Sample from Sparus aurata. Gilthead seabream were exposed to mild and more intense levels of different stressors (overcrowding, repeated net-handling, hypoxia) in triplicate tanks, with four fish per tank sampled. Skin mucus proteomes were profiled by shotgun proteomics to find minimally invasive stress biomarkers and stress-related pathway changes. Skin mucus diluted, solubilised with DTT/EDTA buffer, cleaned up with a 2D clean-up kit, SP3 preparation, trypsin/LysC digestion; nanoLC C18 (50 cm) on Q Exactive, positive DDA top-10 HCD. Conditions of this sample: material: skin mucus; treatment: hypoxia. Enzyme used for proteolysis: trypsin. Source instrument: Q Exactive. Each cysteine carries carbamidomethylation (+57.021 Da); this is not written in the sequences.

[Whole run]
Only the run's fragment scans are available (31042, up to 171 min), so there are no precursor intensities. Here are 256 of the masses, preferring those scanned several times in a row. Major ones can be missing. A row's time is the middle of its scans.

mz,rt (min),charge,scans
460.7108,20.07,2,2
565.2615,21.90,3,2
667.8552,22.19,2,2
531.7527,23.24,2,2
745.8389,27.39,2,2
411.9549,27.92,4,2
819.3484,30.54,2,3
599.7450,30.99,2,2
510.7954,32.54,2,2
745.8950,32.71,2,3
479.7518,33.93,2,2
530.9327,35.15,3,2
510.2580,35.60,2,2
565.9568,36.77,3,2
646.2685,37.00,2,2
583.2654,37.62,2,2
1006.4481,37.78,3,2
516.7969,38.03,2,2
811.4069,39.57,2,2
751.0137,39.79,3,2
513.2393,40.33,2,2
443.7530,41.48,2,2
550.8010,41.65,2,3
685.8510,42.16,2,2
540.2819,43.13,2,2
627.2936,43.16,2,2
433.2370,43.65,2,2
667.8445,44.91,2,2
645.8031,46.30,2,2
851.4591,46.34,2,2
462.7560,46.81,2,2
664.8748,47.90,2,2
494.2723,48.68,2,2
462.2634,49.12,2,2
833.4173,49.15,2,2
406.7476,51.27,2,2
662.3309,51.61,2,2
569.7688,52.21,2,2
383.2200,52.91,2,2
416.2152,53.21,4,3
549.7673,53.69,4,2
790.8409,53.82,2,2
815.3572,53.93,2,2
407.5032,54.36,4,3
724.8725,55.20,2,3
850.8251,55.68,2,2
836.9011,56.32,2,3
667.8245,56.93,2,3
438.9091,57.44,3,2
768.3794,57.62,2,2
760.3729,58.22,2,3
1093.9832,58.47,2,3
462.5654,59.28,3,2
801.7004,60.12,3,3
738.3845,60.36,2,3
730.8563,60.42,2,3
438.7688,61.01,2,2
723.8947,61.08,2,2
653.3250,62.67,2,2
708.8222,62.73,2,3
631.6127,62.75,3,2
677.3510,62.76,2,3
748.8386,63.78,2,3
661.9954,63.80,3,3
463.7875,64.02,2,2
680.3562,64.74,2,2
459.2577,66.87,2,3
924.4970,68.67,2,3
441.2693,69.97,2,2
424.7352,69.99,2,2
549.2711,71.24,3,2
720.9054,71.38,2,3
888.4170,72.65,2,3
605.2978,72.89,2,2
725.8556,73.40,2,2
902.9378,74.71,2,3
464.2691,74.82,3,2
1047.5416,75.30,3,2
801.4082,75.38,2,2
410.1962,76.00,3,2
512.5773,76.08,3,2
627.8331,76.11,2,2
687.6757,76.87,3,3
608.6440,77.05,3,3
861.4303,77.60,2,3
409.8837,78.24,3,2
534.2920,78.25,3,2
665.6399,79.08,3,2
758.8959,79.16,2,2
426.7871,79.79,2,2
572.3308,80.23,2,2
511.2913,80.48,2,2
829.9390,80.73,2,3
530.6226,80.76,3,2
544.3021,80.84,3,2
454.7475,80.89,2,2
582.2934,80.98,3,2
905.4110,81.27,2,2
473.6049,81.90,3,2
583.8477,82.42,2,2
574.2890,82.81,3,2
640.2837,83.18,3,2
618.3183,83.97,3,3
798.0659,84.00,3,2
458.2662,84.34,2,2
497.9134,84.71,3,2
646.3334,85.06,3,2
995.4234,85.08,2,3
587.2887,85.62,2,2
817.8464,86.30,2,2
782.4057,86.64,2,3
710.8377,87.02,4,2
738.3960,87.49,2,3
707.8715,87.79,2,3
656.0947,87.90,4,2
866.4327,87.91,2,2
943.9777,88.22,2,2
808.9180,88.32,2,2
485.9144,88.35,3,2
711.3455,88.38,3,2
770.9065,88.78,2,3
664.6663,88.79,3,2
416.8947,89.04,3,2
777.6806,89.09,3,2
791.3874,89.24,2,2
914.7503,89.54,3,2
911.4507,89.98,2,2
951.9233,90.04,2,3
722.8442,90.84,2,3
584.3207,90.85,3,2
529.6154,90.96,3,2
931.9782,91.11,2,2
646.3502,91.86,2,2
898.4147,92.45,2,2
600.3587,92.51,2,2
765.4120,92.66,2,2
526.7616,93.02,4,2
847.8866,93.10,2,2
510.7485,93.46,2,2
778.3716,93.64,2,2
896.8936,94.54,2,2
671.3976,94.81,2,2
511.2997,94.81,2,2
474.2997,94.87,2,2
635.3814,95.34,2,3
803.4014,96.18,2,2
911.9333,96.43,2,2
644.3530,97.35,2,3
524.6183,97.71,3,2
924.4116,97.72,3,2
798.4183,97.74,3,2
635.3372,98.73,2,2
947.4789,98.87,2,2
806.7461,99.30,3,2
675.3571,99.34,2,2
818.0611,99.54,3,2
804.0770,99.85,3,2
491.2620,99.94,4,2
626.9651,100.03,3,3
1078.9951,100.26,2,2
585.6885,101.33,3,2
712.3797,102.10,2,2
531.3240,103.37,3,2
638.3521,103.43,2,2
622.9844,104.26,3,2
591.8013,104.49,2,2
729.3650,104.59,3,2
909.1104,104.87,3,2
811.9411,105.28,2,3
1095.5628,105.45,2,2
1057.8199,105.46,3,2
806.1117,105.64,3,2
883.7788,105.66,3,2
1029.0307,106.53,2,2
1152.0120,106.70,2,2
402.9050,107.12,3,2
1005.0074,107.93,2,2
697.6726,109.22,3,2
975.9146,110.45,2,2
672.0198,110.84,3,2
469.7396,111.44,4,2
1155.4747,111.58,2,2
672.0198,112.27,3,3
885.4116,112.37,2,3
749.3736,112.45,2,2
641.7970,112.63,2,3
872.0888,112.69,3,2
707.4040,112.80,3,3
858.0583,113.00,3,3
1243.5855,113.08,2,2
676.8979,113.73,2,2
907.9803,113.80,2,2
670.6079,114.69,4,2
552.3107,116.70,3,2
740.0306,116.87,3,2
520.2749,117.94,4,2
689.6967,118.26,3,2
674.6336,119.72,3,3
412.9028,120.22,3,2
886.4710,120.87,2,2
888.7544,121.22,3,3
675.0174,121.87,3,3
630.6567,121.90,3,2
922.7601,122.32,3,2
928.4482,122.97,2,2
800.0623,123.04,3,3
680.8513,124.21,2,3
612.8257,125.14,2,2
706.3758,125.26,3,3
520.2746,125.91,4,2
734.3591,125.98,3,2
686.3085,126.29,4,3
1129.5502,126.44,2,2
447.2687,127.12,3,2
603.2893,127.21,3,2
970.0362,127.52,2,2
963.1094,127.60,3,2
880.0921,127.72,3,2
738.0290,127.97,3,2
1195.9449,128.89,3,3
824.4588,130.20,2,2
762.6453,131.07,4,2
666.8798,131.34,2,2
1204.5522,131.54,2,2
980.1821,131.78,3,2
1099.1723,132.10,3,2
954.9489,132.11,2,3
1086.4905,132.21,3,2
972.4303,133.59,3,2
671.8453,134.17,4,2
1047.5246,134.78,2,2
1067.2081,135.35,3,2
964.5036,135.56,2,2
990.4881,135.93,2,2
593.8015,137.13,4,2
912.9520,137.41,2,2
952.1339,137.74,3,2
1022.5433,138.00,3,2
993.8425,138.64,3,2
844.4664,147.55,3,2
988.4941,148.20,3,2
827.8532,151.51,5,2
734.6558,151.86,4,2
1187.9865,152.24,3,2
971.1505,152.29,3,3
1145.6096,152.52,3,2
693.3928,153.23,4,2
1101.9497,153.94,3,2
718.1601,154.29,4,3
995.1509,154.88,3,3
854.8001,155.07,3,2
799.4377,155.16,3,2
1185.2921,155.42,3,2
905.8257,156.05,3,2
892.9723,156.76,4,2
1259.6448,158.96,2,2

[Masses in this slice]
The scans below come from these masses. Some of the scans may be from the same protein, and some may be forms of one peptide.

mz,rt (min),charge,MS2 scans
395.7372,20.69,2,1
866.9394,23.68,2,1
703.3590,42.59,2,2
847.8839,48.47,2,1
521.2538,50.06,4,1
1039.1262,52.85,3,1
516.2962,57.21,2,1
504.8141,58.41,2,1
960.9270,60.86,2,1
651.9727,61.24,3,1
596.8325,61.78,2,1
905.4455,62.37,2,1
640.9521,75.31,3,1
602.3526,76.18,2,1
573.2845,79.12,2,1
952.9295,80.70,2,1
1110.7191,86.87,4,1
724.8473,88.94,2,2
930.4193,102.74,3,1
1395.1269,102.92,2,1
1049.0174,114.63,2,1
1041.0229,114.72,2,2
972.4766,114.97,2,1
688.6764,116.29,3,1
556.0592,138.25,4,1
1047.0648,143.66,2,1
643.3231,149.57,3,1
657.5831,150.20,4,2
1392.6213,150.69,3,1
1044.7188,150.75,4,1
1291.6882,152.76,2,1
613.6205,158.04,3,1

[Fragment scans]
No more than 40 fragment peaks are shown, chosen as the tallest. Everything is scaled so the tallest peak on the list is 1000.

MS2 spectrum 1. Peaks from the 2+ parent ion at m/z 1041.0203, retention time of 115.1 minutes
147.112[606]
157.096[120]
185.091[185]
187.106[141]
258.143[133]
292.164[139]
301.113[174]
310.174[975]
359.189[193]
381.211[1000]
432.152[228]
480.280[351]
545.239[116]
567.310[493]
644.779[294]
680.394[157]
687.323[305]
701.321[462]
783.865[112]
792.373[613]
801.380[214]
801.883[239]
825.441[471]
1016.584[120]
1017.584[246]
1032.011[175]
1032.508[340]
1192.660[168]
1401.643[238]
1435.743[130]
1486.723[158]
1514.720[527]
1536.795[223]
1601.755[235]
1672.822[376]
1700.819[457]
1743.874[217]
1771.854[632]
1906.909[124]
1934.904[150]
Top candidate: MGQDLTNEERNLLSVAYK
Confidence: 0.99
Source protein: 14-3-3 domain-containing protein (ywhaq, A0A671YNB7)
Ions assigned:
- 147.112: y1
- 310.174: y2
- 381.211: y3
- 480.280: y4
- 567.310: y5
- 680.394: y6
- 1192.660: y10
- 1435.743: y12
- 1536.795: y13
- 825.441: y14(2+)
- 432.152: b4
- 545.239: b5
- 644.779: b11(2+)
- 1401.643: b12
- 701.321: b12(2+)
- 1514.720: b13
- 1601.755: b14
- 801.380: b14(2+)
- 1700.819: b15
- 1771.854: b16
- 1934.904: b17
- 292.164: y2-H2O
- 792.373: b14-H2O(2+)
- 1486.723: a13
- 1672.822: a15
- 1032.011: parent-H2O(2+)
- 1032.508: parent-NH3(2+)
- 187.106: internal SV
- 258.143: internal SVA
- 301.113: internal GQD
- 801.883: b14(2+) iso1

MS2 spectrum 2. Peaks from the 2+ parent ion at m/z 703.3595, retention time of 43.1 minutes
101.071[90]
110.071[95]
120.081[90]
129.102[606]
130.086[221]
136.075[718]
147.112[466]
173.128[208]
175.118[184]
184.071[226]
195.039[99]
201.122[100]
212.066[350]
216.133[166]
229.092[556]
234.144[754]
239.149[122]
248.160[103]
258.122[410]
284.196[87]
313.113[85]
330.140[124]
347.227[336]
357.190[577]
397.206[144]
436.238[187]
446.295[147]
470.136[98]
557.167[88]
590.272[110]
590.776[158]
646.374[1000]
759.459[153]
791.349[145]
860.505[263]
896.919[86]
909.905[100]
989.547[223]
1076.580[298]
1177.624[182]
Top candidate: NNTSETLPLSTTK
Confidence: 0.99
Source protein: PWP2 small subunit processome component (PWP2, A0A671YP23)
Ions assigned:
- 147.112: y1
- 248.160: y2
- 436.238: y4
- 646.374: y6
- 759.459: y7
- 860.505: y8
- 989.547: y9
- 1076.580: y10
- 1177.624: y11
- 229.092: b2
- 330.140: b3
- 129.102: y1-H2O
- 130.086: y1-NH3
- 212.066: b2-NH3
- 313.113: b3-NH3
- 173.128: internal LS-CO
- 201.122: internal LS

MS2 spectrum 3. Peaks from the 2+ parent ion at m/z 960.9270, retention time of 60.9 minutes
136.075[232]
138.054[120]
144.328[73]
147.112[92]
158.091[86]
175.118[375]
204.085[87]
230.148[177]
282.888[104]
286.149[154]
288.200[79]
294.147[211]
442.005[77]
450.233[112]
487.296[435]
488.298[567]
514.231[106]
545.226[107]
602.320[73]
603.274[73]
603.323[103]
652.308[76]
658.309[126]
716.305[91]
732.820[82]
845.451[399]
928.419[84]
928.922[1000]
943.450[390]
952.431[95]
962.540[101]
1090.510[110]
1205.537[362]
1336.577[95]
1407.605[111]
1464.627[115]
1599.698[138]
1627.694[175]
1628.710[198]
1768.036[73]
Top candidate: LAEQAERYEDMAGYM[+15.9949]K
Confidence: 0.90
Source protein: 14-3-3 domain-containing protein (ywhaq, A0A671YNB7)
Ions assigned:
- 147.112: y1
- 294.147: y2
- 514.231: y4
- 716.305: y6
- 1090.510: b9
- 1205.537: b10
- 603.274: b10(2+)
- 1336.577: b11
- 1407.605: b12
- 1464.627: b13
- 732.820: b13(2+)
- 1627.694: b14
- 230.148: y2-CH4SO
- 450.233: y4-CH4SO
- 652.308: y6-CH4SO
- 943.450: b8-H2O
- 1599.698: a14
- 928.922: parent-CH4SO(2+)
- 136.075: imm. Y
- 1628.710: b14 iso1

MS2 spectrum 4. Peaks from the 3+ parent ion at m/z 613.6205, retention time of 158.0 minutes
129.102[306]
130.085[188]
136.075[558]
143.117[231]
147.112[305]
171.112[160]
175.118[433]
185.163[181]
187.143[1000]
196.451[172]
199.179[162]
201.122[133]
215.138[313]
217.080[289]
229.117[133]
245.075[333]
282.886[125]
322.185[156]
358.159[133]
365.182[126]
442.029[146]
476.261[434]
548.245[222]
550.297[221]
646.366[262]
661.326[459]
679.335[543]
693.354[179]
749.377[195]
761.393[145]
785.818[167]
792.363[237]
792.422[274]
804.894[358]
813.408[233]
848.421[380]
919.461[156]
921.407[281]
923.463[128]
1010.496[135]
Top candidate: DELADAVDSMIEEVFR
Confidence: 0.99
Source protein: Bleomycin hydrolase (BLMH, A0A671WMG5)
Ions assigned:
- 175.118: y1
- 322.185: y2
- 550.297: y4
- 679.335: y5
- 792.422: y6
- 923.463: y7
- 1010.496: y8
- 245.075: b2
- 358.159: b3
- 661.326: y5-H2O
- 217.080: a2

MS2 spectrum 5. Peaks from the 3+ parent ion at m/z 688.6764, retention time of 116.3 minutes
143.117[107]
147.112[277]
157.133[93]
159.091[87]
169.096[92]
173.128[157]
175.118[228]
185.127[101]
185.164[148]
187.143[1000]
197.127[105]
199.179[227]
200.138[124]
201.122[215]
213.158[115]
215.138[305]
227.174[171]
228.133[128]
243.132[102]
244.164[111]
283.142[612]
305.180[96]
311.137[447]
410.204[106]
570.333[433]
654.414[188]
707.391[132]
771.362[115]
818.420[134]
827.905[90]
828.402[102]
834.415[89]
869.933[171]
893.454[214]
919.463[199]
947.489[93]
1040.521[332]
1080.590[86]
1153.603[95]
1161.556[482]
Top candidate: YFVINNCIFGEHPQVAR
Confidence: 0.99
Source protein: GTPase IMAP family member 9-like (gimap4, A0A671VU10)
Ions assigned:
- 175.118: y1
- 570.333: y5
- 707.391: y6
- 893.454: y8
- 1040.521: y9
- 1153.603: y10
- 771.362: y13(2+)
- 827.905: y14(2+)
- 311.137: b2
- 410.204: b3
- 818.420: y7-H2O
- 283.142: a2
- 828.402: y14(2+) iso1

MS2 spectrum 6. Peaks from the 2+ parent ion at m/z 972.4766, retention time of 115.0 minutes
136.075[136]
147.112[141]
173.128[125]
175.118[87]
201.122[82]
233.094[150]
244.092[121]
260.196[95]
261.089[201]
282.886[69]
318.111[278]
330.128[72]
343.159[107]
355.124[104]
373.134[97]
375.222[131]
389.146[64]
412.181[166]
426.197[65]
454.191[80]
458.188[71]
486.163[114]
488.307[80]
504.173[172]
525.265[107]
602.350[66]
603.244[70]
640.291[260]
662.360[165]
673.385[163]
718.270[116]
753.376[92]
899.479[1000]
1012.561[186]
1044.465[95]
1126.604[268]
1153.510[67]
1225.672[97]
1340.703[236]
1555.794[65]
Top candidate: MEGADVDVNLPEANIDIK selected as M+1
Confidence: 0.90
Source protein: AHNAK nucleoprotein (AHNAK, A0A671VWS5)
Ions assigned:
- 147.112: y1
- 260.196: y2
- 375.222: y3
- 488.307: y4
- 602.350: y5
- 673.385: y6
- 899.479: y8
- 1012.561: y9
- 1126.604: y10
- 1225.672: y11
- 1340.703: y12
- 261.089: b2
- 318.111: b3
- 389.146: b4
- 504.173: b5
- 603.244: b6
- 718.270: b7
- 1044.465: b10
- 486.163: b5-H2O
- 233.094: a2
- 244.092: internal GAD
- 330.128: internal DVD
- 343.159: internal NID
- 373.134: internal EGAD
- 412.181: internal PEAN
- 525.265: internal PEANI
- 640.291: internal PEANID

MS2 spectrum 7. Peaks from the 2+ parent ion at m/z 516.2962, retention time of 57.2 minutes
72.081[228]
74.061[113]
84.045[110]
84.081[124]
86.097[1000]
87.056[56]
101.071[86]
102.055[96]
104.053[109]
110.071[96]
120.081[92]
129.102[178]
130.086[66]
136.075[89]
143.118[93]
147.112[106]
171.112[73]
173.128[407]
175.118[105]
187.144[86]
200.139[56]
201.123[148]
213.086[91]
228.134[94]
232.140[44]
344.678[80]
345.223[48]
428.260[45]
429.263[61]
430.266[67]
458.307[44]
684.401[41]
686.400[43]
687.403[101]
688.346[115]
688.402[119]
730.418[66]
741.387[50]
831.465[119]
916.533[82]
Top candidate: SLTGNTILGR
Confidence: 0.99
Source protein: GTPase IMAP family member 9-like (gimap4, A0A671VU10)
Ions assigned:
- 175.118: y1
- 232.140: y2
- 345.223: y3
- 458.307: y4
- 730.418: y7
- 831.465: y8
- 201.123: b2
- 173.128: a2
- 143.118: internal LG-CO
- 171.112: internal LG
- 74.061: imm. T
- 86.097: imm. L/I
- 87.056: imm. N

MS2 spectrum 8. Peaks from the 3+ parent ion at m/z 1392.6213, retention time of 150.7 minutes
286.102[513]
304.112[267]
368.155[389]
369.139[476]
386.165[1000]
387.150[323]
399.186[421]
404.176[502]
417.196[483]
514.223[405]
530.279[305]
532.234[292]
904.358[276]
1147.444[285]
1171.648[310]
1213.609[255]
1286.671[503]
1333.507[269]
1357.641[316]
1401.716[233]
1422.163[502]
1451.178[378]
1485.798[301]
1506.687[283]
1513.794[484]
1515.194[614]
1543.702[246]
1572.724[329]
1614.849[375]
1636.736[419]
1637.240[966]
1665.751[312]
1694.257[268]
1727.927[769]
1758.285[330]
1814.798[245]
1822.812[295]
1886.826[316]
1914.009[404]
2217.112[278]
Top candidate: DSTLIMQLLRDNLTLWTSDHACEEGEGGEGGEEQQEQ
Confidence: 0.99
Source protein: 14-3-3 domain-containing protein (ywhaq, A0A671YNB7)
Ions assigned:
- 404.176: y3
- 532.234: y4
- 904.358: y8
- 1147.444: y11
- 1333.507: y13
- 304.112: b3
- 417.196: b4
- 530.279: b5
- 1171.648: b10
- 1286.671: b11
- 1513.794: b13
- 1614.849: b14
- 1727.927: b15
- 1914.009: b16
- 2217.112: b19
- 1357.641: b23(2+)
- 1422.163: b24(2+)
- 1515.194: b26(2+)
- 1543.702: b27(2+)
- 1636.736: b29(2+)
- 1758.285: b32(2+)
- 1822.812: b33(2+)
- 1886.826: b34(2+)
- 386.165: y3-H2O
- 387.150: y3-NH3
- 514.223: y4-H2O
- 286.102: b3-H2O
- 399.186: b4-H2O
- 1506.687: b26-NH3(2+)
- 1485.798: a13
- 1637.240: b29(2+) iso1

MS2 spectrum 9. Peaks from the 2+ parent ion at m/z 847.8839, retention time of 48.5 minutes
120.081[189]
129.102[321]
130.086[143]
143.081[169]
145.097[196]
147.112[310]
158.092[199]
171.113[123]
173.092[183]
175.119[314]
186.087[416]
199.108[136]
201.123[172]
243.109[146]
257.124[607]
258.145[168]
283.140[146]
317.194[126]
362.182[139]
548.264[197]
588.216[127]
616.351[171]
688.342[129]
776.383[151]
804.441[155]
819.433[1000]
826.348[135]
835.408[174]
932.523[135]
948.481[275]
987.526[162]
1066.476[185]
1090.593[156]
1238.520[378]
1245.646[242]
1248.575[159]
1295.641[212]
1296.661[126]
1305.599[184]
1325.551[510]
Top candidate: AANLSGDCAFQNEAAR
Confidence: 0.99
Source protein: Mitochondrial inner membrane protease ATP23 (ATP23, A0A671YQC2)
Ions assigned:
- 175.119: y1
- 317.194: y3
- 688.342: y6
- 835.408: y7
- 1066.476: y9
- 1238.520: y11
- 1325.551: y12
- 143.081: b2
- 257.124: b3
- 158.092: y1-NH3
- 258.145: internal LSG
- 120.081: imm. F

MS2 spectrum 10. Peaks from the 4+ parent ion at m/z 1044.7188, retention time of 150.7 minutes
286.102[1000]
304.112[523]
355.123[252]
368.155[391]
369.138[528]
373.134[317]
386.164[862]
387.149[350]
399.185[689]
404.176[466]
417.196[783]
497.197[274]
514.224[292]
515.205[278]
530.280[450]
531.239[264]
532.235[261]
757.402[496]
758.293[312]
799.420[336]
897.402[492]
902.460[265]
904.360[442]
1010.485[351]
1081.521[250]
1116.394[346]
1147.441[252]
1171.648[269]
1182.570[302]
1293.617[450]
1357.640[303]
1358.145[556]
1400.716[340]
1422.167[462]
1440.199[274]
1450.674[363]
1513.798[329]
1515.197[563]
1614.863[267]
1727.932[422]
The same neutral mass as scan 8, in a different charge state and at about the same time. Shared peaks include that scan's b15, b23(2+), b24(2+), b26(2+), y3, y4, y8 and y11.
Top candidate: DSTLIMQLLRDNLTLWTSDHACEEGEGGEGGEEQQEQ
Confidence: 0.90
Source protein: 14-3-3 domain-containing protein (ywhaq, A0A671YNB7)
Ions assigned:
- 404.176: y3
- 532.235: y4
- 904.360: y8
- 1147.441: y11
- 304.112: b3
- 417.196: b4
- 530.280: b5
- 902.460: b8
- 1171.648: b10
- 1400.716: b12
- 1513.798: b13
- 757.402: b13(2+)
- 1727.932: b15
- 1357.640: b23(2+)
- 1422.167: b24(2+)
- 1450.674: b25(2+)
- 1515.197: b26(2+)
- 386.164: y3-H2O
- 387.149: y3-NH3
- 514.224: y4-H2O
- 515.205: y4-NH3
- 286.102: b3-H2O
- 399.185: b4-H2O
- 799.420: b14-NH3(2+)
- 373.134: internal EGEG
- 1358.145: b23(2+) iso1
Looks chimeric with: AALPSHVVTMLDNFPTNLHPMSQFSAAITALNSESSFAR [z=4] - y8 897.402, y9 1010.485, y10 1081.521, y11 1182.570

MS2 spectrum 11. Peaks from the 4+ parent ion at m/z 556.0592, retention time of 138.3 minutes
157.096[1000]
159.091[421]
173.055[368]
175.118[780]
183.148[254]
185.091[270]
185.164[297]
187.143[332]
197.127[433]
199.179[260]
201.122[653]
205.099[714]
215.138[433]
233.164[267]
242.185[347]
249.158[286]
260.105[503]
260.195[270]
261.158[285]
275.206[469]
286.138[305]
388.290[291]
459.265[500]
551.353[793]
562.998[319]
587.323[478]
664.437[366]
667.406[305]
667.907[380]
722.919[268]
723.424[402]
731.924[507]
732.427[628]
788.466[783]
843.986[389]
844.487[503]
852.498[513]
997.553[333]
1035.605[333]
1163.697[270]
Top candidate: GDLTMQIEGLKEELIYLKK
Confidence: 0.99
Source protein: Keratin, type I cytoskeletal 13-like (LOC115575999, A0A671WD09) (or a close relative)
Ions assigned:
- 275.206: y2
- 388.290: y3
- 551.353: y4
- 664.437: y5
- 1035.605: y8
- 1163.697: y9
- 667.406: y11(2+)
- 731.924: y12(2+)
- 788.466: y13(2+)
- 852.498: y14(2+)
- 173.055: b2
- 286.138: b3
- 722.919: y12-H2O(2+)
- 843.986: y14-NH3(2+)
- 667.907: y11(2+) iso1
- 723.424: y12-H2O(2+) iso1
- 732.427: y12(2+) iso1
- 844.487: y14-NH3(2+) iso1

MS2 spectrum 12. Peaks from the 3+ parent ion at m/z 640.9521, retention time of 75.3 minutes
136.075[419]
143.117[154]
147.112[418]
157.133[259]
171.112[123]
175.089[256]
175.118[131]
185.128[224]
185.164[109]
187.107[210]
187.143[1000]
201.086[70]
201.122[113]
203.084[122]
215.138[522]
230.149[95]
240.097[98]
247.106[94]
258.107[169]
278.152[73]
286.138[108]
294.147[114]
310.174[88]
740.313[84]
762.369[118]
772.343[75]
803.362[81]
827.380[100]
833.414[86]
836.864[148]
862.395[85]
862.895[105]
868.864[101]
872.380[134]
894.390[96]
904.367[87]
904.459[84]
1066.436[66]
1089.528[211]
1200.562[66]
Top candidate: LAEQAERYEDM[+15.9949]AGYMK
Confidence: 0.65
Alternative assignments: LAEQAERYEDMAGYM[+15.9949]K (confidence 0.25)
Source protein: 14-3-3 domain-containing protein (ywhaq, A0A671YNB7)
Ions assigned (first sequence):
- 147.112: y1
- 278.152: y2
- 740.313: y12(2+)
- 868.864: y14(2+)
- 185.128: b2
- 836.864: y14-CH4SO(2+)
- 157.133: a2
- 136.075: imm. Y

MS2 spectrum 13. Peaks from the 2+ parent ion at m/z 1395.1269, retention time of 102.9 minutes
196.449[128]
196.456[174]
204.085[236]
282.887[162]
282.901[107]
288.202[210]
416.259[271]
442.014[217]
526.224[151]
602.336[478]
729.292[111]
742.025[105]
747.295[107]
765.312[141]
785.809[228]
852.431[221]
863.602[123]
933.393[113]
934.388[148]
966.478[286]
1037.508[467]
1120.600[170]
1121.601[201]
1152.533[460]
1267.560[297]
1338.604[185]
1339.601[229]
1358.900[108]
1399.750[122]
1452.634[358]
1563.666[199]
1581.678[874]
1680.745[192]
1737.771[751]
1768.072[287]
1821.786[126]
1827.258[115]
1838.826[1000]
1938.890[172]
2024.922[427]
Top candidate: YGSGSGQQSVTGVENADDANSYWQIR
Confidence: 0.99
Source protein: Stromal cell-derived factor 2-like 1 (SDF2L1, A0A671VFL4)
Ions assigned:
- 288.202: y2
- 416.259: y3
- 602.336: y4
- 852.431: y6
- 966.478: y7
- 1037.508: y8
- 1152.533: y9
- 1267.560: y10
- 1338.604: y11
- 1452.634: y12
- 1581.678: y13
- 1680.745: y14
- 1737.771: y15
- 1838.826: y16
- 2024.922: y18
- 765.312: b8
- 1563.666: y13-H2O
- 1821.786: y16-NH3
- 747.295: b8-H2O
- 933.393: b10-H2O
- 934.388: b10-NH3
- 1339.601: y11 iso1

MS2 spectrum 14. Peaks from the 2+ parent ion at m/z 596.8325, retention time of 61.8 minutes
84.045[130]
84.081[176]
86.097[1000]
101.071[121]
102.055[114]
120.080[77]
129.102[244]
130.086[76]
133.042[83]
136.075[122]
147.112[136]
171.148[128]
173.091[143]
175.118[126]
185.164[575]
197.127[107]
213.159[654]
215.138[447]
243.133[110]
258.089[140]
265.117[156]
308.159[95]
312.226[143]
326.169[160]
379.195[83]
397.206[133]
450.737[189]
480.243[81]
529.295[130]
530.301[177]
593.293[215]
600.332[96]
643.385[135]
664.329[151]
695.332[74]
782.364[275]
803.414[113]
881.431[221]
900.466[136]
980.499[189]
Top candidate: VLVVSSQFEGK
Confidence: 0.99
Source protein: BolA family member 2B (BOLA2B, A0A671URR6)
Ions assigned:
- 147.112: y1
- 480.243: y4
- 695.332: y6
- 782.364: y7
- 881.431: y8
- 980.499: y9
- 213.159: b2
- 312.226: b3
- 129.102: y1-H2O
- 130.086: y1-NH3
- 185.164: a2
- 84.045: imm. E-H2O
- 84.081: imm. K-NH3
- 86.097: imm. L/I
- 101.071: imm. Q
- 102.055: imm. E
- 120.080: imm. F

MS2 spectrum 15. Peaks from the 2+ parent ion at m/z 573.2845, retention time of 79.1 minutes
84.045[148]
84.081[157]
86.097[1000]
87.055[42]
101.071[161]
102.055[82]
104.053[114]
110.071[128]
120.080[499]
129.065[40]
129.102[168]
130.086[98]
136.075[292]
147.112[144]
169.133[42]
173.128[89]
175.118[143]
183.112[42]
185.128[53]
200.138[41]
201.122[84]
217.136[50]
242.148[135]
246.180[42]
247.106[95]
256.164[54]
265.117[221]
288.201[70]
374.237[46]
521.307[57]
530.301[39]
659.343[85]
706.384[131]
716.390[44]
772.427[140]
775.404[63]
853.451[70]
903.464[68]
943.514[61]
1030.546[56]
Top candidate: EYFGQFGAVK
Confidence: 0.99
Source protein: SRA stem-loop interacting RNA binding protein (SLIRP, A0A671VHK0)
Ions assigned:
- 147.112: y1
- 246.180: y2
- 374.237: y4
- 521.307: y5
- 706.384: y7
- 853.451: y8
- 129.102: y1-H2O
- 130.086: y1-NH3
- 102.055: a1
- 265.117: a2
- 84.045: imm. E-H2O
- 84.081: imm. K-NH3
- 101.071: imm. Q
- 120.080: imm. F
- 136.075: imm. Y

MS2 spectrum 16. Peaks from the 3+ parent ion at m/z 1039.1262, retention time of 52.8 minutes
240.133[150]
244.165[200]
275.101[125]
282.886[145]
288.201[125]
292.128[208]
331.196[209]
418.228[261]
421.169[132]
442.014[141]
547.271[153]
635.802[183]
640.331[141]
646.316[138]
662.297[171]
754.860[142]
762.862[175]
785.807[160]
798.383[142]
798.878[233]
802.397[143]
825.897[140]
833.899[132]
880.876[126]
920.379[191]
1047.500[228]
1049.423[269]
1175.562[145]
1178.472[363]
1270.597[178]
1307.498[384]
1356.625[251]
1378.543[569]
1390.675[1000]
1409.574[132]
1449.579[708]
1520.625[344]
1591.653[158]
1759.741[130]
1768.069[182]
Top candidate: SPPESTKPASTADSPAAAAAEEEEEDESSPK
Confidence: 0.90
Source protein: TBC1 domain family member 8B (TBC1D8B, A0A671WVB4)
Ions assigned:
- 244.165: y2
- 331.196: y3
- 418.228: y4
- 547.271: y5
- 662.297: y6
- 920.379: y8
- 1049.423: y9
- 1178.472: y10
- 1307.498: y11
- 1378.543: y12
- 1449.579: y13
- 1520.625: y14
- 1591.653: y15
- 1759.741: y17
- 1356.625: b14
- 762.862: b16(2+)
- 798.383: b17(2+)
- 833.899: b18(2+)
- 240.133: internal PAA
- 640.331: internal PPESTK
- 798.878: b17(2+) iso1

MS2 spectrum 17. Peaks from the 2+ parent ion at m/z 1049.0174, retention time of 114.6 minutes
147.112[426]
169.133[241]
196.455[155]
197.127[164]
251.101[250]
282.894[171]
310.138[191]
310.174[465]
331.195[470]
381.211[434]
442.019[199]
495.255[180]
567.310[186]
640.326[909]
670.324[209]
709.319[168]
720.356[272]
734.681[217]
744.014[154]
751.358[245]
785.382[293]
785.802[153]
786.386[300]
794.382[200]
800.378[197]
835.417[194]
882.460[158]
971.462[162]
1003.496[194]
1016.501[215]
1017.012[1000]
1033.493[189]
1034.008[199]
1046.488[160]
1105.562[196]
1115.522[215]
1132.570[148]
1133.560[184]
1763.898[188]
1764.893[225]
Compared with scan 1, the neutral mass is about 15.99 Da heavier. Recurring here: scan 1's y1, y2, y3 and y5. Shifted by that mass, divided by the ion's charge: scan 1's b12(2+) to 709.319.
Top candidate: M[+15.9949]GQDLTNEERNLLSVAYK
Confidence: 0.90
Source protein: 14-3-3 domain-containing protein (ywhaq, A0A671YNB7)
Ions assigned:
- 147.112: y1
- 310.174: y2
- 381.211: y3
- 567.310: y5
- 1764.893: y15
- 709.319: b12(2+)
- 800.378: b14-H2O(2+)
- 1017.012: parent-CH4SO(2+)

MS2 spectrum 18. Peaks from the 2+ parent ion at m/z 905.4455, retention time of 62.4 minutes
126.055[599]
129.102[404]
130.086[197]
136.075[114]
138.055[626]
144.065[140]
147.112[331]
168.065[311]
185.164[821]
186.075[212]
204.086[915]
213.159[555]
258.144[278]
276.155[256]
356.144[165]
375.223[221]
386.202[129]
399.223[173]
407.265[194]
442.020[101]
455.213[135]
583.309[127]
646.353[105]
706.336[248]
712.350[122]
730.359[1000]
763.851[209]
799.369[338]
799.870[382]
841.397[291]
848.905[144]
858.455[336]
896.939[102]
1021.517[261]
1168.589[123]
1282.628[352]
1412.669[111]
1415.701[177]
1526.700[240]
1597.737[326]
Top candidate: LVADEGGFYKPEEVEK
Confidence: 0.99
Source protein: GTPase IMAP family member 9-like (gimap4, A0A671VU10)
Ions assigned:
- 147.112: y1
- 276.155: y2
- 375.223: y3
- 730.359: y6
- 858.455: y7
- 1021.517: y8
- 1168.589: y9
- 1282.628: y11
- 706.336: y12(2+)
- 1526.700: y13
- 763.851: y13(2+)
- 1597.737: y14
- 799.369: y14(2+)
- 848.905: y15(2+)
- 213.159: b2
- 399.223: b4
- 129.102: y1-H2O
- 130.086: y1-NH3
- 258.144: y2-H2O
- 712.350: y6-H2O
- 185.164: a2
- 896.939: parent-NH3(2+)
- 356.144: internal PEE
- 455.213: internal PEEV
- 136.075: imm. Y
- 799.870: y14(2+) iso1

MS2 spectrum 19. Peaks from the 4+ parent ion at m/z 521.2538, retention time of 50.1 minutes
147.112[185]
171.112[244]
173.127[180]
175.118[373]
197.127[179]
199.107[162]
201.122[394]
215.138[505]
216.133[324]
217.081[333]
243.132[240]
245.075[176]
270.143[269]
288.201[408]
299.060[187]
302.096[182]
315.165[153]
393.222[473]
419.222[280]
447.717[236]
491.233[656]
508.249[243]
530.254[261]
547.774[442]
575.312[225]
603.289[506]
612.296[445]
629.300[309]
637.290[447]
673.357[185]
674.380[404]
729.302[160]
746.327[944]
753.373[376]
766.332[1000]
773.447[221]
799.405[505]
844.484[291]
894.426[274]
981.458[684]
Top candidate: KGESQTDIEISKEEDFAR
Confidence: 0.99
Source protein: T-complex protein 1 subunit gamma (CCT3, A0A671URF2)
Ions assigned:
- 175.118: y1
- 393.222: y3
- 508.249: y4
- 637.290: y5
- 766.332: y6
- 894.426: y7
- 447.717: y7(2+)
- 981.458: y8
- 491.233: y8(2+)
- 547.774: y9(2+)
- 612.296: y10(2+)
- 315.165: b3
- 530.254: b5
- 746.327: b7
- 603.289: y10-H2O(2+)
- 729.302: b7-NH3
- 173.127: internal IS-CO
- 201.122: internal IS
- 215.138: internal IE-CO
- 216.133: internal SK
- 217.081: internal ES
- 243.132: internal IE
- 245.075: internal ED
Looks chimeric with: TPAVVTADLR [z=2] - b2 199.107, b3 270.143, y2 288.201, y5 575.312, y6 674.380, y7 773.447, y8 844.484

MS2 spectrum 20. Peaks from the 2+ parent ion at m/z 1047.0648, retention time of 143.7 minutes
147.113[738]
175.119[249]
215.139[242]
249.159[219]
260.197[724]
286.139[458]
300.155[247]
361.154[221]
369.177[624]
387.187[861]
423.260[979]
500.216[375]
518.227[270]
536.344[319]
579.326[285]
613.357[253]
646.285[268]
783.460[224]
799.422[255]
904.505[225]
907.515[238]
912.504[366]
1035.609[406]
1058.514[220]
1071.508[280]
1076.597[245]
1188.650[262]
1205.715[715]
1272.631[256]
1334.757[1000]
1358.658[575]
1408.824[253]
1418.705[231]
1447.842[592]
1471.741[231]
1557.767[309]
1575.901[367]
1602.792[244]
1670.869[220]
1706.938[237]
Against scan 11, the neutral mass is about 128.09 Da lighter. Recurring here: that scan's b3. Shifted by that mass: that scan's y2 to 147.113 (y1 here), y3 to 260.197 (y2 here), y4 to 423.260 (y3 here), y5 to 536.344 (y4 here), y8 to 907.515 (y7 here).
Top candidate: GDLTMQIEGLKEELIYLK
Confidence: 0.99
Source protein: Keratin, type I cytoskeletal 13-like (LOC115575999, A0A671WD09) (or a close relative)
Ions assigned:
- 147.113: y1
- 260.197: y2
- 423.260: y3
- 536.344: y4
- 907.515: y7
- 1035.609: y8
- 1205.715: y10
- 1334.757: y11
- 1447.842: y12
- 1575.901: y13
- 1706.938: y14
- 904.505: y15(2+)
- 286.139: b3
- 387.187: b4
- 518.227: b5
- 646.285: b6
- 1058.514: b10
- 1670.869: b15
- 369.177: b4-H2O
- 500.216: b5-H2O
- 215.139: internal LT
- 300.155: internal IEG
- 361.154: internal TMQ

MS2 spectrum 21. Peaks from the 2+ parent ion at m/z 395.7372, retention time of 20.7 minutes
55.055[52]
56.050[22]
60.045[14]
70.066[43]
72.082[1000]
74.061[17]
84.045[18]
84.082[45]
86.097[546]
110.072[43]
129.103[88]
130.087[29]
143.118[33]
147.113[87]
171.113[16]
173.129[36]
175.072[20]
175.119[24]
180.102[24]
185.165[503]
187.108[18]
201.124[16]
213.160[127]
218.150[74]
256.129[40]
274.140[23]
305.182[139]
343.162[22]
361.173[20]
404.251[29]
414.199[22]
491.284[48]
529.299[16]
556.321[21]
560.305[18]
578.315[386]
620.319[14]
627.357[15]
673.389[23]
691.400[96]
Top candidate: VLSSVSAK
Confidence: 0.99
Source protein: 14-3-3 domain-containing protein (ywhaq, A0A671YNB7)
Ions assigned:
- 147.113: y1
- 218.150: y2
- 305.182: y3
- 404.251: y4
- 491.284: y5
- 578.315: y6
- 691.400: y7
- 213.160: b2
- 129.103: y1-H2O
- 130.087: y1-NH3
- 201.124: y2-NH3
- 560.305: y6-H2O
- 673.389: y7-H2O
- 185.165: a2
- 175.072: internal SS
- 187.108: internal SV
- 256.129: internal SSV-H2O
- 274.140: internal SSV
- 361.173: internal SSVS
- 60.045: imm. S
- 72.082: imm. V
- 84.082: imm. K-NH3
- 86.097: imm. L/I

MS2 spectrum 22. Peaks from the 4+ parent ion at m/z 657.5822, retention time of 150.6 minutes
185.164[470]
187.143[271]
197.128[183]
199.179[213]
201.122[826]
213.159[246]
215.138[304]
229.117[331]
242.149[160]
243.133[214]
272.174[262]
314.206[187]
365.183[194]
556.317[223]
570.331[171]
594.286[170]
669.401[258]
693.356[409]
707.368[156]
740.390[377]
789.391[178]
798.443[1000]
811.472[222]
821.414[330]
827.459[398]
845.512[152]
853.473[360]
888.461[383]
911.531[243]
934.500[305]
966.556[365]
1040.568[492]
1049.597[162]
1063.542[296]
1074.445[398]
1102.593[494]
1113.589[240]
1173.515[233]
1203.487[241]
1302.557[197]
Top candidate: VEGELRDICDDVLM[+15.9949]LLDDHLIK
Confidence: 0.90
Source protein: 14-3-3 domain-containing protein (ywhaq, A0A671YNB7)
Ions assigned:
- 187.143: y3(2+)
- 740.390: y6
- 853.473: y7
- 966.556: y8
- 1113.589: y9
- 229.117: b2
- 1302.557: b11
- 1049.597: y9-CH4SO
- 201.122: a2

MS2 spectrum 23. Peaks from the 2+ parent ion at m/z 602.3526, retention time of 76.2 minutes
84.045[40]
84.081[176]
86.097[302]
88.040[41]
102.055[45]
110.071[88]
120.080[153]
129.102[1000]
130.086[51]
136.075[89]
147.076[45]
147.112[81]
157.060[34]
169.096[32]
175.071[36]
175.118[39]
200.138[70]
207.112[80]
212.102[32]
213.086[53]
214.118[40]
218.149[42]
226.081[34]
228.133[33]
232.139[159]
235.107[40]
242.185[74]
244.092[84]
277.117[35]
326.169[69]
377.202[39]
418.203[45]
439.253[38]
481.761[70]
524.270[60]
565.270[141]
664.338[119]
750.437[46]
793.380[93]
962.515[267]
Top candidate: LKPDLLFTEK
Confidence: 0.99
Source protein: T-complex protein 1 subunit gamma (CCT3, A0A671URF2)
Ions assigned:
- 147.112: y1
- 377.202: y3
- 524.270: y4
- 750.437: y6
- 962.515: y8
- 481.761: y8(2+)
- 242.185: b2
- 129.102: y1-H2O
- 130.086: y1-NH3
- 326.169: internal PDL
- 439.253: internal PDLL
- 84.045: imm. E-H2O
- 84.081: imm. K-NH3
- 86.097: imm. L/I
- 88.040: imm. D
- 102.055: imm. E
- 120.080: imm. F

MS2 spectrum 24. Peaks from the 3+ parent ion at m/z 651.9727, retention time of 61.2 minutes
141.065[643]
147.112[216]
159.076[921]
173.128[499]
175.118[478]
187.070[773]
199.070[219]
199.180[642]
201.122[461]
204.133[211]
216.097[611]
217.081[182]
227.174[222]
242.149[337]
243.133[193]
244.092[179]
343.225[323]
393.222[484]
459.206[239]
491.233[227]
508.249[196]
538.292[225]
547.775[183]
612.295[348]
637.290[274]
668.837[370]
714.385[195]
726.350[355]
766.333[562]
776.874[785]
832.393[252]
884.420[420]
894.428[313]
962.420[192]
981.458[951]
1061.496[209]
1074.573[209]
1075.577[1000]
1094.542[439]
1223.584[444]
Against scan 19, this peptide measures about 128.09 Da lighter. Shared peaks include that scan's y4, y5, y6, y7, y8, y8(2+), y9(2+) and y10(2+). Shifted by that mass: scan 19's b3 to 187.070 (b2 here).
Top candidate: GESQTDIEISKEEDFAR
Confidence: 0.99
Source protein: T-complex protein 1 subunit gamma (CCT3, A0A671URF2)
Ions assigned:
- 175.118: y1
- 393.222: y3
- 508.249: y4
- 637.290: y5
- 766.333: y6
- 894.428: y7
- 981.458: y8
- 491.233: y8(2+)
- 1094.542: y9
- 547.775: y9(2+)
- 1223.584: y10
- 612.295: y10(2+)
- 668.837: y11(2+)
- 726.350: y12(2+)
- 776.874: y13(2+)
- 884.420: y15(2+)
- 187.070: b2
- 832.393: y14-NH3(2+)
- 159.076: a2
- 173.128: internal IS-CO
- 199.070: internal ES-H2O
- 201.122: internal IS
- 216.097: internal SQ
- 217.081: internal ES
- 243.133: internal IE
- 459.206: internal TDIE

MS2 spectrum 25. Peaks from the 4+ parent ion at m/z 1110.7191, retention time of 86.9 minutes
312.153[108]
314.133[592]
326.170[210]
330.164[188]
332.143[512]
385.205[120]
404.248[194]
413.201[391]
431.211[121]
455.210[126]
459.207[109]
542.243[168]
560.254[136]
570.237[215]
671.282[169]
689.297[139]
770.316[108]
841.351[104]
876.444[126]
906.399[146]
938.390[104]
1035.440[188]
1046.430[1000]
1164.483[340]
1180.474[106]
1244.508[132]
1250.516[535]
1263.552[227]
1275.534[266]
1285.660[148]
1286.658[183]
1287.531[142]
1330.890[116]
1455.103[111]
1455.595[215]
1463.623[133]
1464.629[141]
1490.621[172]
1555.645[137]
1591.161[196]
Top candidate: unidentified

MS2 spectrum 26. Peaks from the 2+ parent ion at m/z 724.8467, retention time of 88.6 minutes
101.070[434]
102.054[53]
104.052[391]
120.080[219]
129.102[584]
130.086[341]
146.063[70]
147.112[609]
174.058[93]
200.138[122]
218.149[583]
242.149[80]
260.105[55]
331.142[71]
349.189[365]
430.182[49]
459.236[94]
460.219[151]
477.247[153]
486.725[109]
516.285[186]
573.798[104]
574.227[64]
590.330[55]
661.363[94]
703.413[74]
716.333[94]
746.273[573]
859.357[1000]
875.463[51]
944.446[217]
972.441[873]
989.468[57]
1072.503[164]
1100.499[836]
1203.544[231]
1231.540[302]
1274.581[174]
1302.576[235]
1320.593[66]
Top candidate: [+42.0106]-MEDRGDLIQMAK
Confidence: 0.99
Source protein: 14-3-3 domain-containing protein (ywhaq, A0A671YNB7)
Ions assigned:
- 147.112: y1
- 218.149: y2
- 349.189: y3
- 477.247: y4
- 590.330: y5
- 703.413: y6
- 875.463: y8
- 516.285: y9(2+)
- 573.798: y10(2+)
- 174.058: b1
- 574.227: b4
- 746.273: b6
- 859.357: b7
- 430.182: b7(2+)
- 972.441: b8
- 486.725: b8(2+)
- 1100.499: b9
- 1231.540: b10
- 1302.576: b11
- 129.102: y1-H2O
- 130.086: y1-NH3
- 200.138: y2-H2O
- 459.236: y4-H2O
- 460.219: y4-NH3
- 146.063: a1
- 944.446: a8
- 1072.503: a9
- 1203.544: a10
- 1274.581: a11
- 716.333: parent-NH3(2+)
- 242.149: internal IQ
- 260.105: internal QM
- 331.142: internal QMA
- 101.070: imm. Q
- 102.054: imm. E
- 104.052: imm. M

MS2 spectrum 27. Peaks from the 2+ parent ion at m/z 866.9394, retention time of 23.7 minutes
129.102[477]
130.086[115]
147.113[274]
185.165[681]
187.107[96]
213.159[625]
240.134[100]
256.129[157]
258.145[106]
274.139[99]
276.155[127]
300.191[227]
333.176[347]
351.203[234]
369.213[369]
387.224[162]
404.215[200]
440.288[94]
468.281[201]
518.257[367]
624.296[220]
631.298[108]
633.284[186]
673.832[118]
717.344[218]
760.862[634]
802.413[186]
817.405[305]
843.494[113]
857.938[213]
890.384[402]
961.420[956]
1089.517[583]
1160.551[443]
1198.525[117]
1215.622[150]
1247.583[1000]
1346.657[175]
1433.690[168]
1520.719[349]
Compared with scan 21, the neutral mass is about 942.40 Da heavier. Recurring here: that scan's b2 and y1. Moved by the same mass: that scan's y2 to 1160.551 (y11 here), y3 to 1247.583 (y12 here), y4 to 1346.657 (y13 here), y5 to 1433.690 (y14 here), y6 to 1520.719 (y15 here).
Top candidate: VLSSVSAKAEQDNAGEK
Confidence: 0.99
Source protein: 14-3-3 domain-containing protein (ywhaq, A0A671YNB7)
Ions assigned:
- 147.113: y1
- 276.155: y2
- 333.176: y3
- 404.215: y4
- 518.257: y5
- 633.284: y6
- 890.384: y8
- 961.420: y9
- 1089.517: y10
- 1160.551: y11
- 1247.583: y12
- 624.296: y12(2+)
- 1346.657: y13
- 673.832: y13(2+)
- 1433.690: y14
- 717.344: y14(2+)
- 1520.719: y15
- 760.862: y15(2+)
- 817.405: y16(2+)
- 213.159: b2
- 300.191: b3
- 387.224: b4
- 843.494: b9
- 1215.622: b12
- 129.102: y1-H2O
- 130.086: y1-NH3
- 258.145: y2-H2O
- 369.213: b4-H2O
- 468.281: b5-H2O
- 185.165: a2
- 857.938: parent-H2O(2+)
- 187.107: internal SV
- 256.129: internal SSV-H2O
- 274.139: internal SSV

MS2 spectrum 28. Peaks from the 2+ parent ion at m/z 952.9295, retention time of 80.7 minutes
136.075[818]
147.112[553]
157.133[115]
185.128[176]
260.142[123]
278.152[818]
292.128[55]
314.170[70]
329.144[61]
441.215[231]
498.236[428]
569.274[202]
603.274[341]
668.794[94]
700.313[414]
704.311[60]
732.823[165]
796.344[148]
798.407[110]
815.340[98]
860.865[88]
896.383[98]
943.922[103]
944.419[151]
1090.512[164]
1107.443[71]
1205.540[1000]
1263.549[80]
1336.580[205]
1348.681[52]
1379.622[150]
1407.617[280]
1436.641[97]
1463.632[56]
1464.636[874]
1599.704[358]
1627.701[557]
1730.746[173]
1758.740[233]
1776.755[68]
Relative to scan 3, this peptide measures about 16.00 Da lighter. Shared peaks include scan 3's b10, b10(2+), b11, b12, b13, b13(2+), b14 and y1. Shifted by that mass: that scan's y2 to 278.152, y4 to 498.236, y6 to 700.313.
Top candidate: LAEQAERYEDMAGYMK
Confidence: 0.99
Source protein: 14-3-3 domain-containing protein (ywhaq, A0A671YNB7)
Ions assigned:
- 147.112: y1
- 278.152: y2
- 441.215: y3
- 498.236: y4
- 569.274: y5
- 700.313: y6
- 815.340: y7
- 1107.443: y9
- 1263.549: y10
- 1463.632: y12
- 796.344: y13(2+)
- 860.865: y14(2+)
- 896.383: y15(2+)
- 185.128: b2
- 314.170: b3
- 798.407: b7
- 1090.512: b9
- 1205.540: b10
- 603.274: b10(2+)
- 1336.580: b11
- 668.794: b11(2+)
- 1407.617: b12
- 704.311: b12(2+)
- 1464.636: b13
- 732.823: b13(2+)
- 1627.701: b14
- 1758.740: b15
- 260.142: y2-H2O
- 157.133: a2
- 1379.622: a12
- 1436.641: a13
- 1599.704: a14
- 1730.746: a15
- 943.922: parent-H2O(2+)
- 944.419: parent-NH3(2+)
- 292.128: internal AGY
- 329.144: internal AEQ
- 136.075: imm. Y

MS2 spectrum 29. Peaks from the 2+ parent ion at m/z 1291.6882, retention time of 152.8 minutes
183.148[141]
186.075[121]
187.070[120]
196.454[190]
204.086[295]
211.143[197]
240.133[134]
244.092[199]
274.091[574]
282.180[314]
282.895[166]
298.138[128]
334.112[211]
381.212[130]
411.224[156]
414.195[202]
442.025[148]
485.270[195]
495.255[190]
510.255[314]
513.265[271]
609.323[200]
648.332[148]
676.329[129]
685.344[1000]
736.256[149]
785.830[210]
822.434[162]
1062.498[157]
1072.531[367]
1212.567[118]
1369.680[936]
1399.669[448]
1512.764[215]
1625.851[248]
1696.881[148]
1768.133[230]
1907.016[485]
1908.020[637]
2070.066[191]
Top candidate: DAGLGVYPLALLNNVSYNVVEFSK
Confidence: 0.90
Source protein: Cleavage and polyadenylation specificity factor subunit 2 (CPSF2, A0A671TW40)
Ions assigned:
- 381.212: y3
- 510.255: y4
- 609.323: y5
- 822.434: y7
- 1072.531: y9
- 1399.669: y12
- 1512.764: y13
- 1625.851: y14
- 1696.881: y15
- 1907.016: y17
- 2070.066: y18
- 187.070: b2
- 244.092: b3
- 414.195: b5
- 513.265: b6
- 676.329: b7
- 495.255: b6-H2O
- 485.270: a6
- 648.332: a7
- 282.180: internal PLA
- 1908.020: y17 iso1

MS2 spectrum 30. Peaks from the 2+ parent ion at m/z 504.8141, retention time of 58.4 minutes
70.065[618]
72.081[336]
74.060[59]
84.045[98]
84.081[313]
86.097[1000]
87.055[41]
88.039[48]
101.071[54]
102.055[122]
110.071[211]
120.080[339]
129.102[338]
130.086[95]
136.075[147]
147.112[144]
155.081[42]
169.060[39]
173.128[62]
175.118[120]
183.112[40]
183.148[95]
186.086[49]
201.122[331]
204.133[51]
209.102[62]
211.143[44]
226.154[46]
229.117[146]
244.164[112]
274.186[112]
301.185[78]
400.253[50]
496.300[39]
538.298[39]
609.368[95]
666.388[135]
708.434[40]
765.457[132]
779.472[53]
Top candidate: KTPPPTLVR
Confidence: 0.35
Alternative assignments: TKLRISYK (confidence 0.35)
Source protein: Ras association (RalGDS/AF-6) and pleckstrin homology domains 1b (RAPH1, A0A671WED3), if the peptide is right
Ions assigned (first sequence):
- 175.118: y1
- 274.186: y2
- 779.472: y7
- 496.300: parent-NH3(2+)
- 70.065: imm. P
- 72.081: imm. V
- 74.060: imm. T
- 84.081: imm. K-NH3
- 86.097: imm. L/I

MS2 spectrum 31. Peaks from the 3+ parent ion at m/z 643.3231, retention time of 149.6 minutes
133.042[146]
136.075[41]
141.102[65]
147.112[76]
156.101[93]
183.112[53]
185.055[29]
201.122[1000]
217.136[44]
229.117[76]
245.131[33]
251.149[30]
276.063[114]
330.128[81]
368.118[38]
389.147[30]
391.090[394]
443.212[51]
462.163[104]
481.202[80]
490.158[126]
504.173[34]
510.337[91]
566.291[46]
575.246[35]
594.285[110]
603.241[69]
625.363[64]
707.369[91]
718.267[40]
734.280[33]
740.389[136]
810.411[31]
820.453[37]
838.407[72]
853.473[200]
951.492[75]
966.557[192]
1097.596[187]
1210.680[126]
Relative to scan 22, the neutral mass is about 699.35 Da lighter. The peaks in common include scan 22's y6, y7 and y8.
Top candidate: DICDDVLMLLDDHLIK
Confidence: 0.99
Source protein: 14-3-3 domain-containing protein (ywhaq, A0A671YNB7)
Ions assigned:
- 147.112: y1
- 510.337: y4
- 625.363: y5
- 740.389: y6
- 853.473: y7
- 966.557: y8
- 1097.596: y9
- 1210.680: y10
- 229.117: b2
- 389.147: b3
- 504.173: b4
- 718.267: b6
- 201.122: a2
- 217.136: internal LM-CO
- 245.131: internal LM
- 251.149: internal HL
- 276.063: internal CD
- 330.128: internal DDV
- 368.118: internal DDH
- 391.090: internal CDD
- 443.212: internal DDVL
- 481.202: internal LDDH
- 490.158: internal CDDV
- 133.042: imm. C(cam)

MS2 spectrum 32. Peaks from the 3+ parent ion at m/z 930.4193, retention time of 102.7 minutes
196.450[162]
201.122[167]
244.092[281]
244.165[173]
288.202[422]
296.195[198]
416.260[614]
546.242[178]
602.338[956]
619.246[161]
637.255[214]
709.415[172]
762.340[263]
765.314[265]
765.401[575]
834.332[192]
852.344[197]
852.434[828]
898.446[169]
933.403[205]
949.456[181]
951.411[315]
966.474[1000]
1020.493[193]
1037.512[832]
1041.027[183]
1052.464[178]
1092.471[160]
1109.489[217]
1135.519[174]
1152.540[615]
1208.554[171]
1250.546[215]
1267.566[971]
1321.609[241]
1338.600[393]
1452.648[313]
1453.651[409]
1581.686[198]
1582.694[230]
The same neutral mass as scan 13, in a different charge state and at about the same time. The peaks in common include that scan's y6, y7, y8, y9, y10, y11, y12 and y13.
Top candidate: YGSGSGQQSVTGVENADDANSYWQIR
Confidence: 0.99
Source protein: Stromal cell-derived factor 2-like 1 (SDF2L1, A0A671VFL4)
Ions assigned:
- 288.202: y2
- 416.260: y3
- 602.338: y4
- 765.401: y5
- 852.434: y6
- 966.474: y7
- 1037.512: y8
- 1152.540: y9
- 1267.566: y10
- 1338.600: y11
- 1452.648: y12
- 1581.686: y13
- 637.255: b7
- 765.314: b8
- 852.344: b9
- 951.411: b10
- 1052.464: b11
- 1109.489: b12
- 1208.554: b13
- 949.456: y7-NH3
- 1020.493: y8-NH3
- 1135.519: y9-NH3
- 1250.546: y10-NH3
- 619.246: b7-H2O
- 834.332: b9-H2O
- 933.403: b10-H2O
- 201.122: internal VT
- 244.092: internal EN
- 1453.651: y12 iso1
- 1582.694: y13 iso1

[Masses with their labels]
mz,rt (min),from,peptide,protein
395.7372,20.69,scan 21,VLSSVSAK,ywhaq
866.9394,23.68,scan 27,VLSSVSAKAEQDNAGEK,ywhaq
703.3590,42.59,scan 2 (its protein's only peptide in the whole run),NNTSETLPLSTTK,PWP2 (rests on one peptide)
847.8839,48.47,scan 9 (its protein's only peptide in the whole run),AANLSGDCAFQNEAAR,ATP23 (rests on one peptide)
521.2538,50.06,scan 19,KGESQTDIEISKEEDFAR,CCT3
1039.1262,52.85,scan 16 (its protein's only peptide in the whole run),SPPESTKPASTADSPAAAAAEEEEEDESSPK,TBC1D8B (rests on one peptide)
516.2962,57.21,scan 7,SLTGNTILGR,gimap4
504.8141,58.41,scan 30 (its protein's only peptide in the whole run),KTPPPTLVR (only a guess),"RAPH1, if the peptide is right (rests on one peptide)"
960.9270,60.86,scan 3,LAEQAERYEDMAGYM[+15.9949]K,ywhaq
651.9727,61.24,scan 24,GESQTDIEISKEEDFAR,CCT3
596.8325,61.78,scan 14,VLVVSSQFEGK,BOLA2B
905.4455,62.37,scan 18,LVADEGGFYKPEEVEK,gimap4
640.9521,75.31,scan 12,LAEQAERYEDM[+15.9949]AGYMK (site uncertain),ywhaq
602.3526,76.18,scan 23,LKPDLLFTEK,CCT3
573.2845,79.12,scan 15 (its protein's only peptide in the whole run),EYFGQFGAVK,SLIRP (rests on one peptide)
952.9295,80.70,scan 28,LAEQAERYEDMAGYMK,ywhaq
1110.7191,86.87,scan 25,unlabelled,-
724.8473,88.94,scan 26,[+42.0106]-MEDRGDLIQMAK,ywhaq
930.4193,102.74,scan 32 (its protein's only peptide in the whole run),YGSGSGQQSVTGVENADDANSYWQIR,SDF2L1 (rests on one peptide)
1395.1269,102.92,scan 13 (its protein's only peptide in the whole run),YGSGSGQQSVTGVENADDANSYWQIR,SDF2L1 (rests on one peptide)
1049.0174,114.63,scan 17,M[+15.9949]GQDLTNEERNLLSVAYK,ywhaq
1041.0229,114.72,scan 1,MGQDLTNEERNLLSVAYK,ywhaq
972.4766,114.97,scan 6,MEGADVDVNLPEANIDIK selected as M+1,AHNAK
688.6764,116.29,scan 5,YFVINNCIFGEHPQVAR,gimap4
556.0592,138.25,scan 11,GDLTMQIEGLKEELIYLKK,"Keratin, type I cytoskeletal 13-like (A0A671WD09) (or a close relative)"
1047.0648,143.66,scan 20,GDLTMQIEGLKEELIYLK,"Keratin, type I cytoskeletal 13-like (A0A671WD09) (or a close relative)"
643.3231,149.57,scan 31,DICDDVLMLLDDHLIK,ywhaq
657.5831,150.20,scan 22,VEGELRDICDDVLM[+15.9949]LLDDHLIK,ywhaq
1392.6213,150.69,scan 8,DSTLIMQLLRDNLTLWTSDHACEEGEGGEGGEEQQEQ,ywhaq
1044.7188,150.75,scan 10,DSTLIMQLLRDNLTLWTSDHACEEGEGGEGGEEQQEQ,ywhaq
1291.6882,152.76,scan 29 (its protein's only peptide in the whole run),DAGLGVYPLALLNNVSYNVVEFSK,CPSF2 (rests on one peptide)
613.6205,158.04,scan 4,DELADAVDSMIEEVFR,BLMH

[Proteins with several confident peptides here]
- Scans 1, 3, 8, 10, 12, 17, 21, 22, 26, 27, 28 and 31: 8 peptides of 14-3-3 domain-containing protein (ywhaq, A0A671YNB7). These scans cover residues 1-28, 33-50, 62-78, 99-120 and 231-267 of its 267 residues.
- Scans 5, 7 and 18: 3 peptides of GTPase IMAP family member 9-like (gimap4, A0A671VU10). These scans cover residues 49-58, 187-203 and 211-226 of its 267 residues.
- Scans 11 and 20: 2 peptides of Keratin, type I cytoskeletal 13-like (LOC115575999, A0A671WD09). These scans cover residues 204-222 of its 444 residues.
- Scans 19, 23 and 24: 3 peptides of T-complex protein 1 subunit gamma (CCT3, A0A671URF2). These scans cover residues 248-265 and 284-293 of its 540 residues.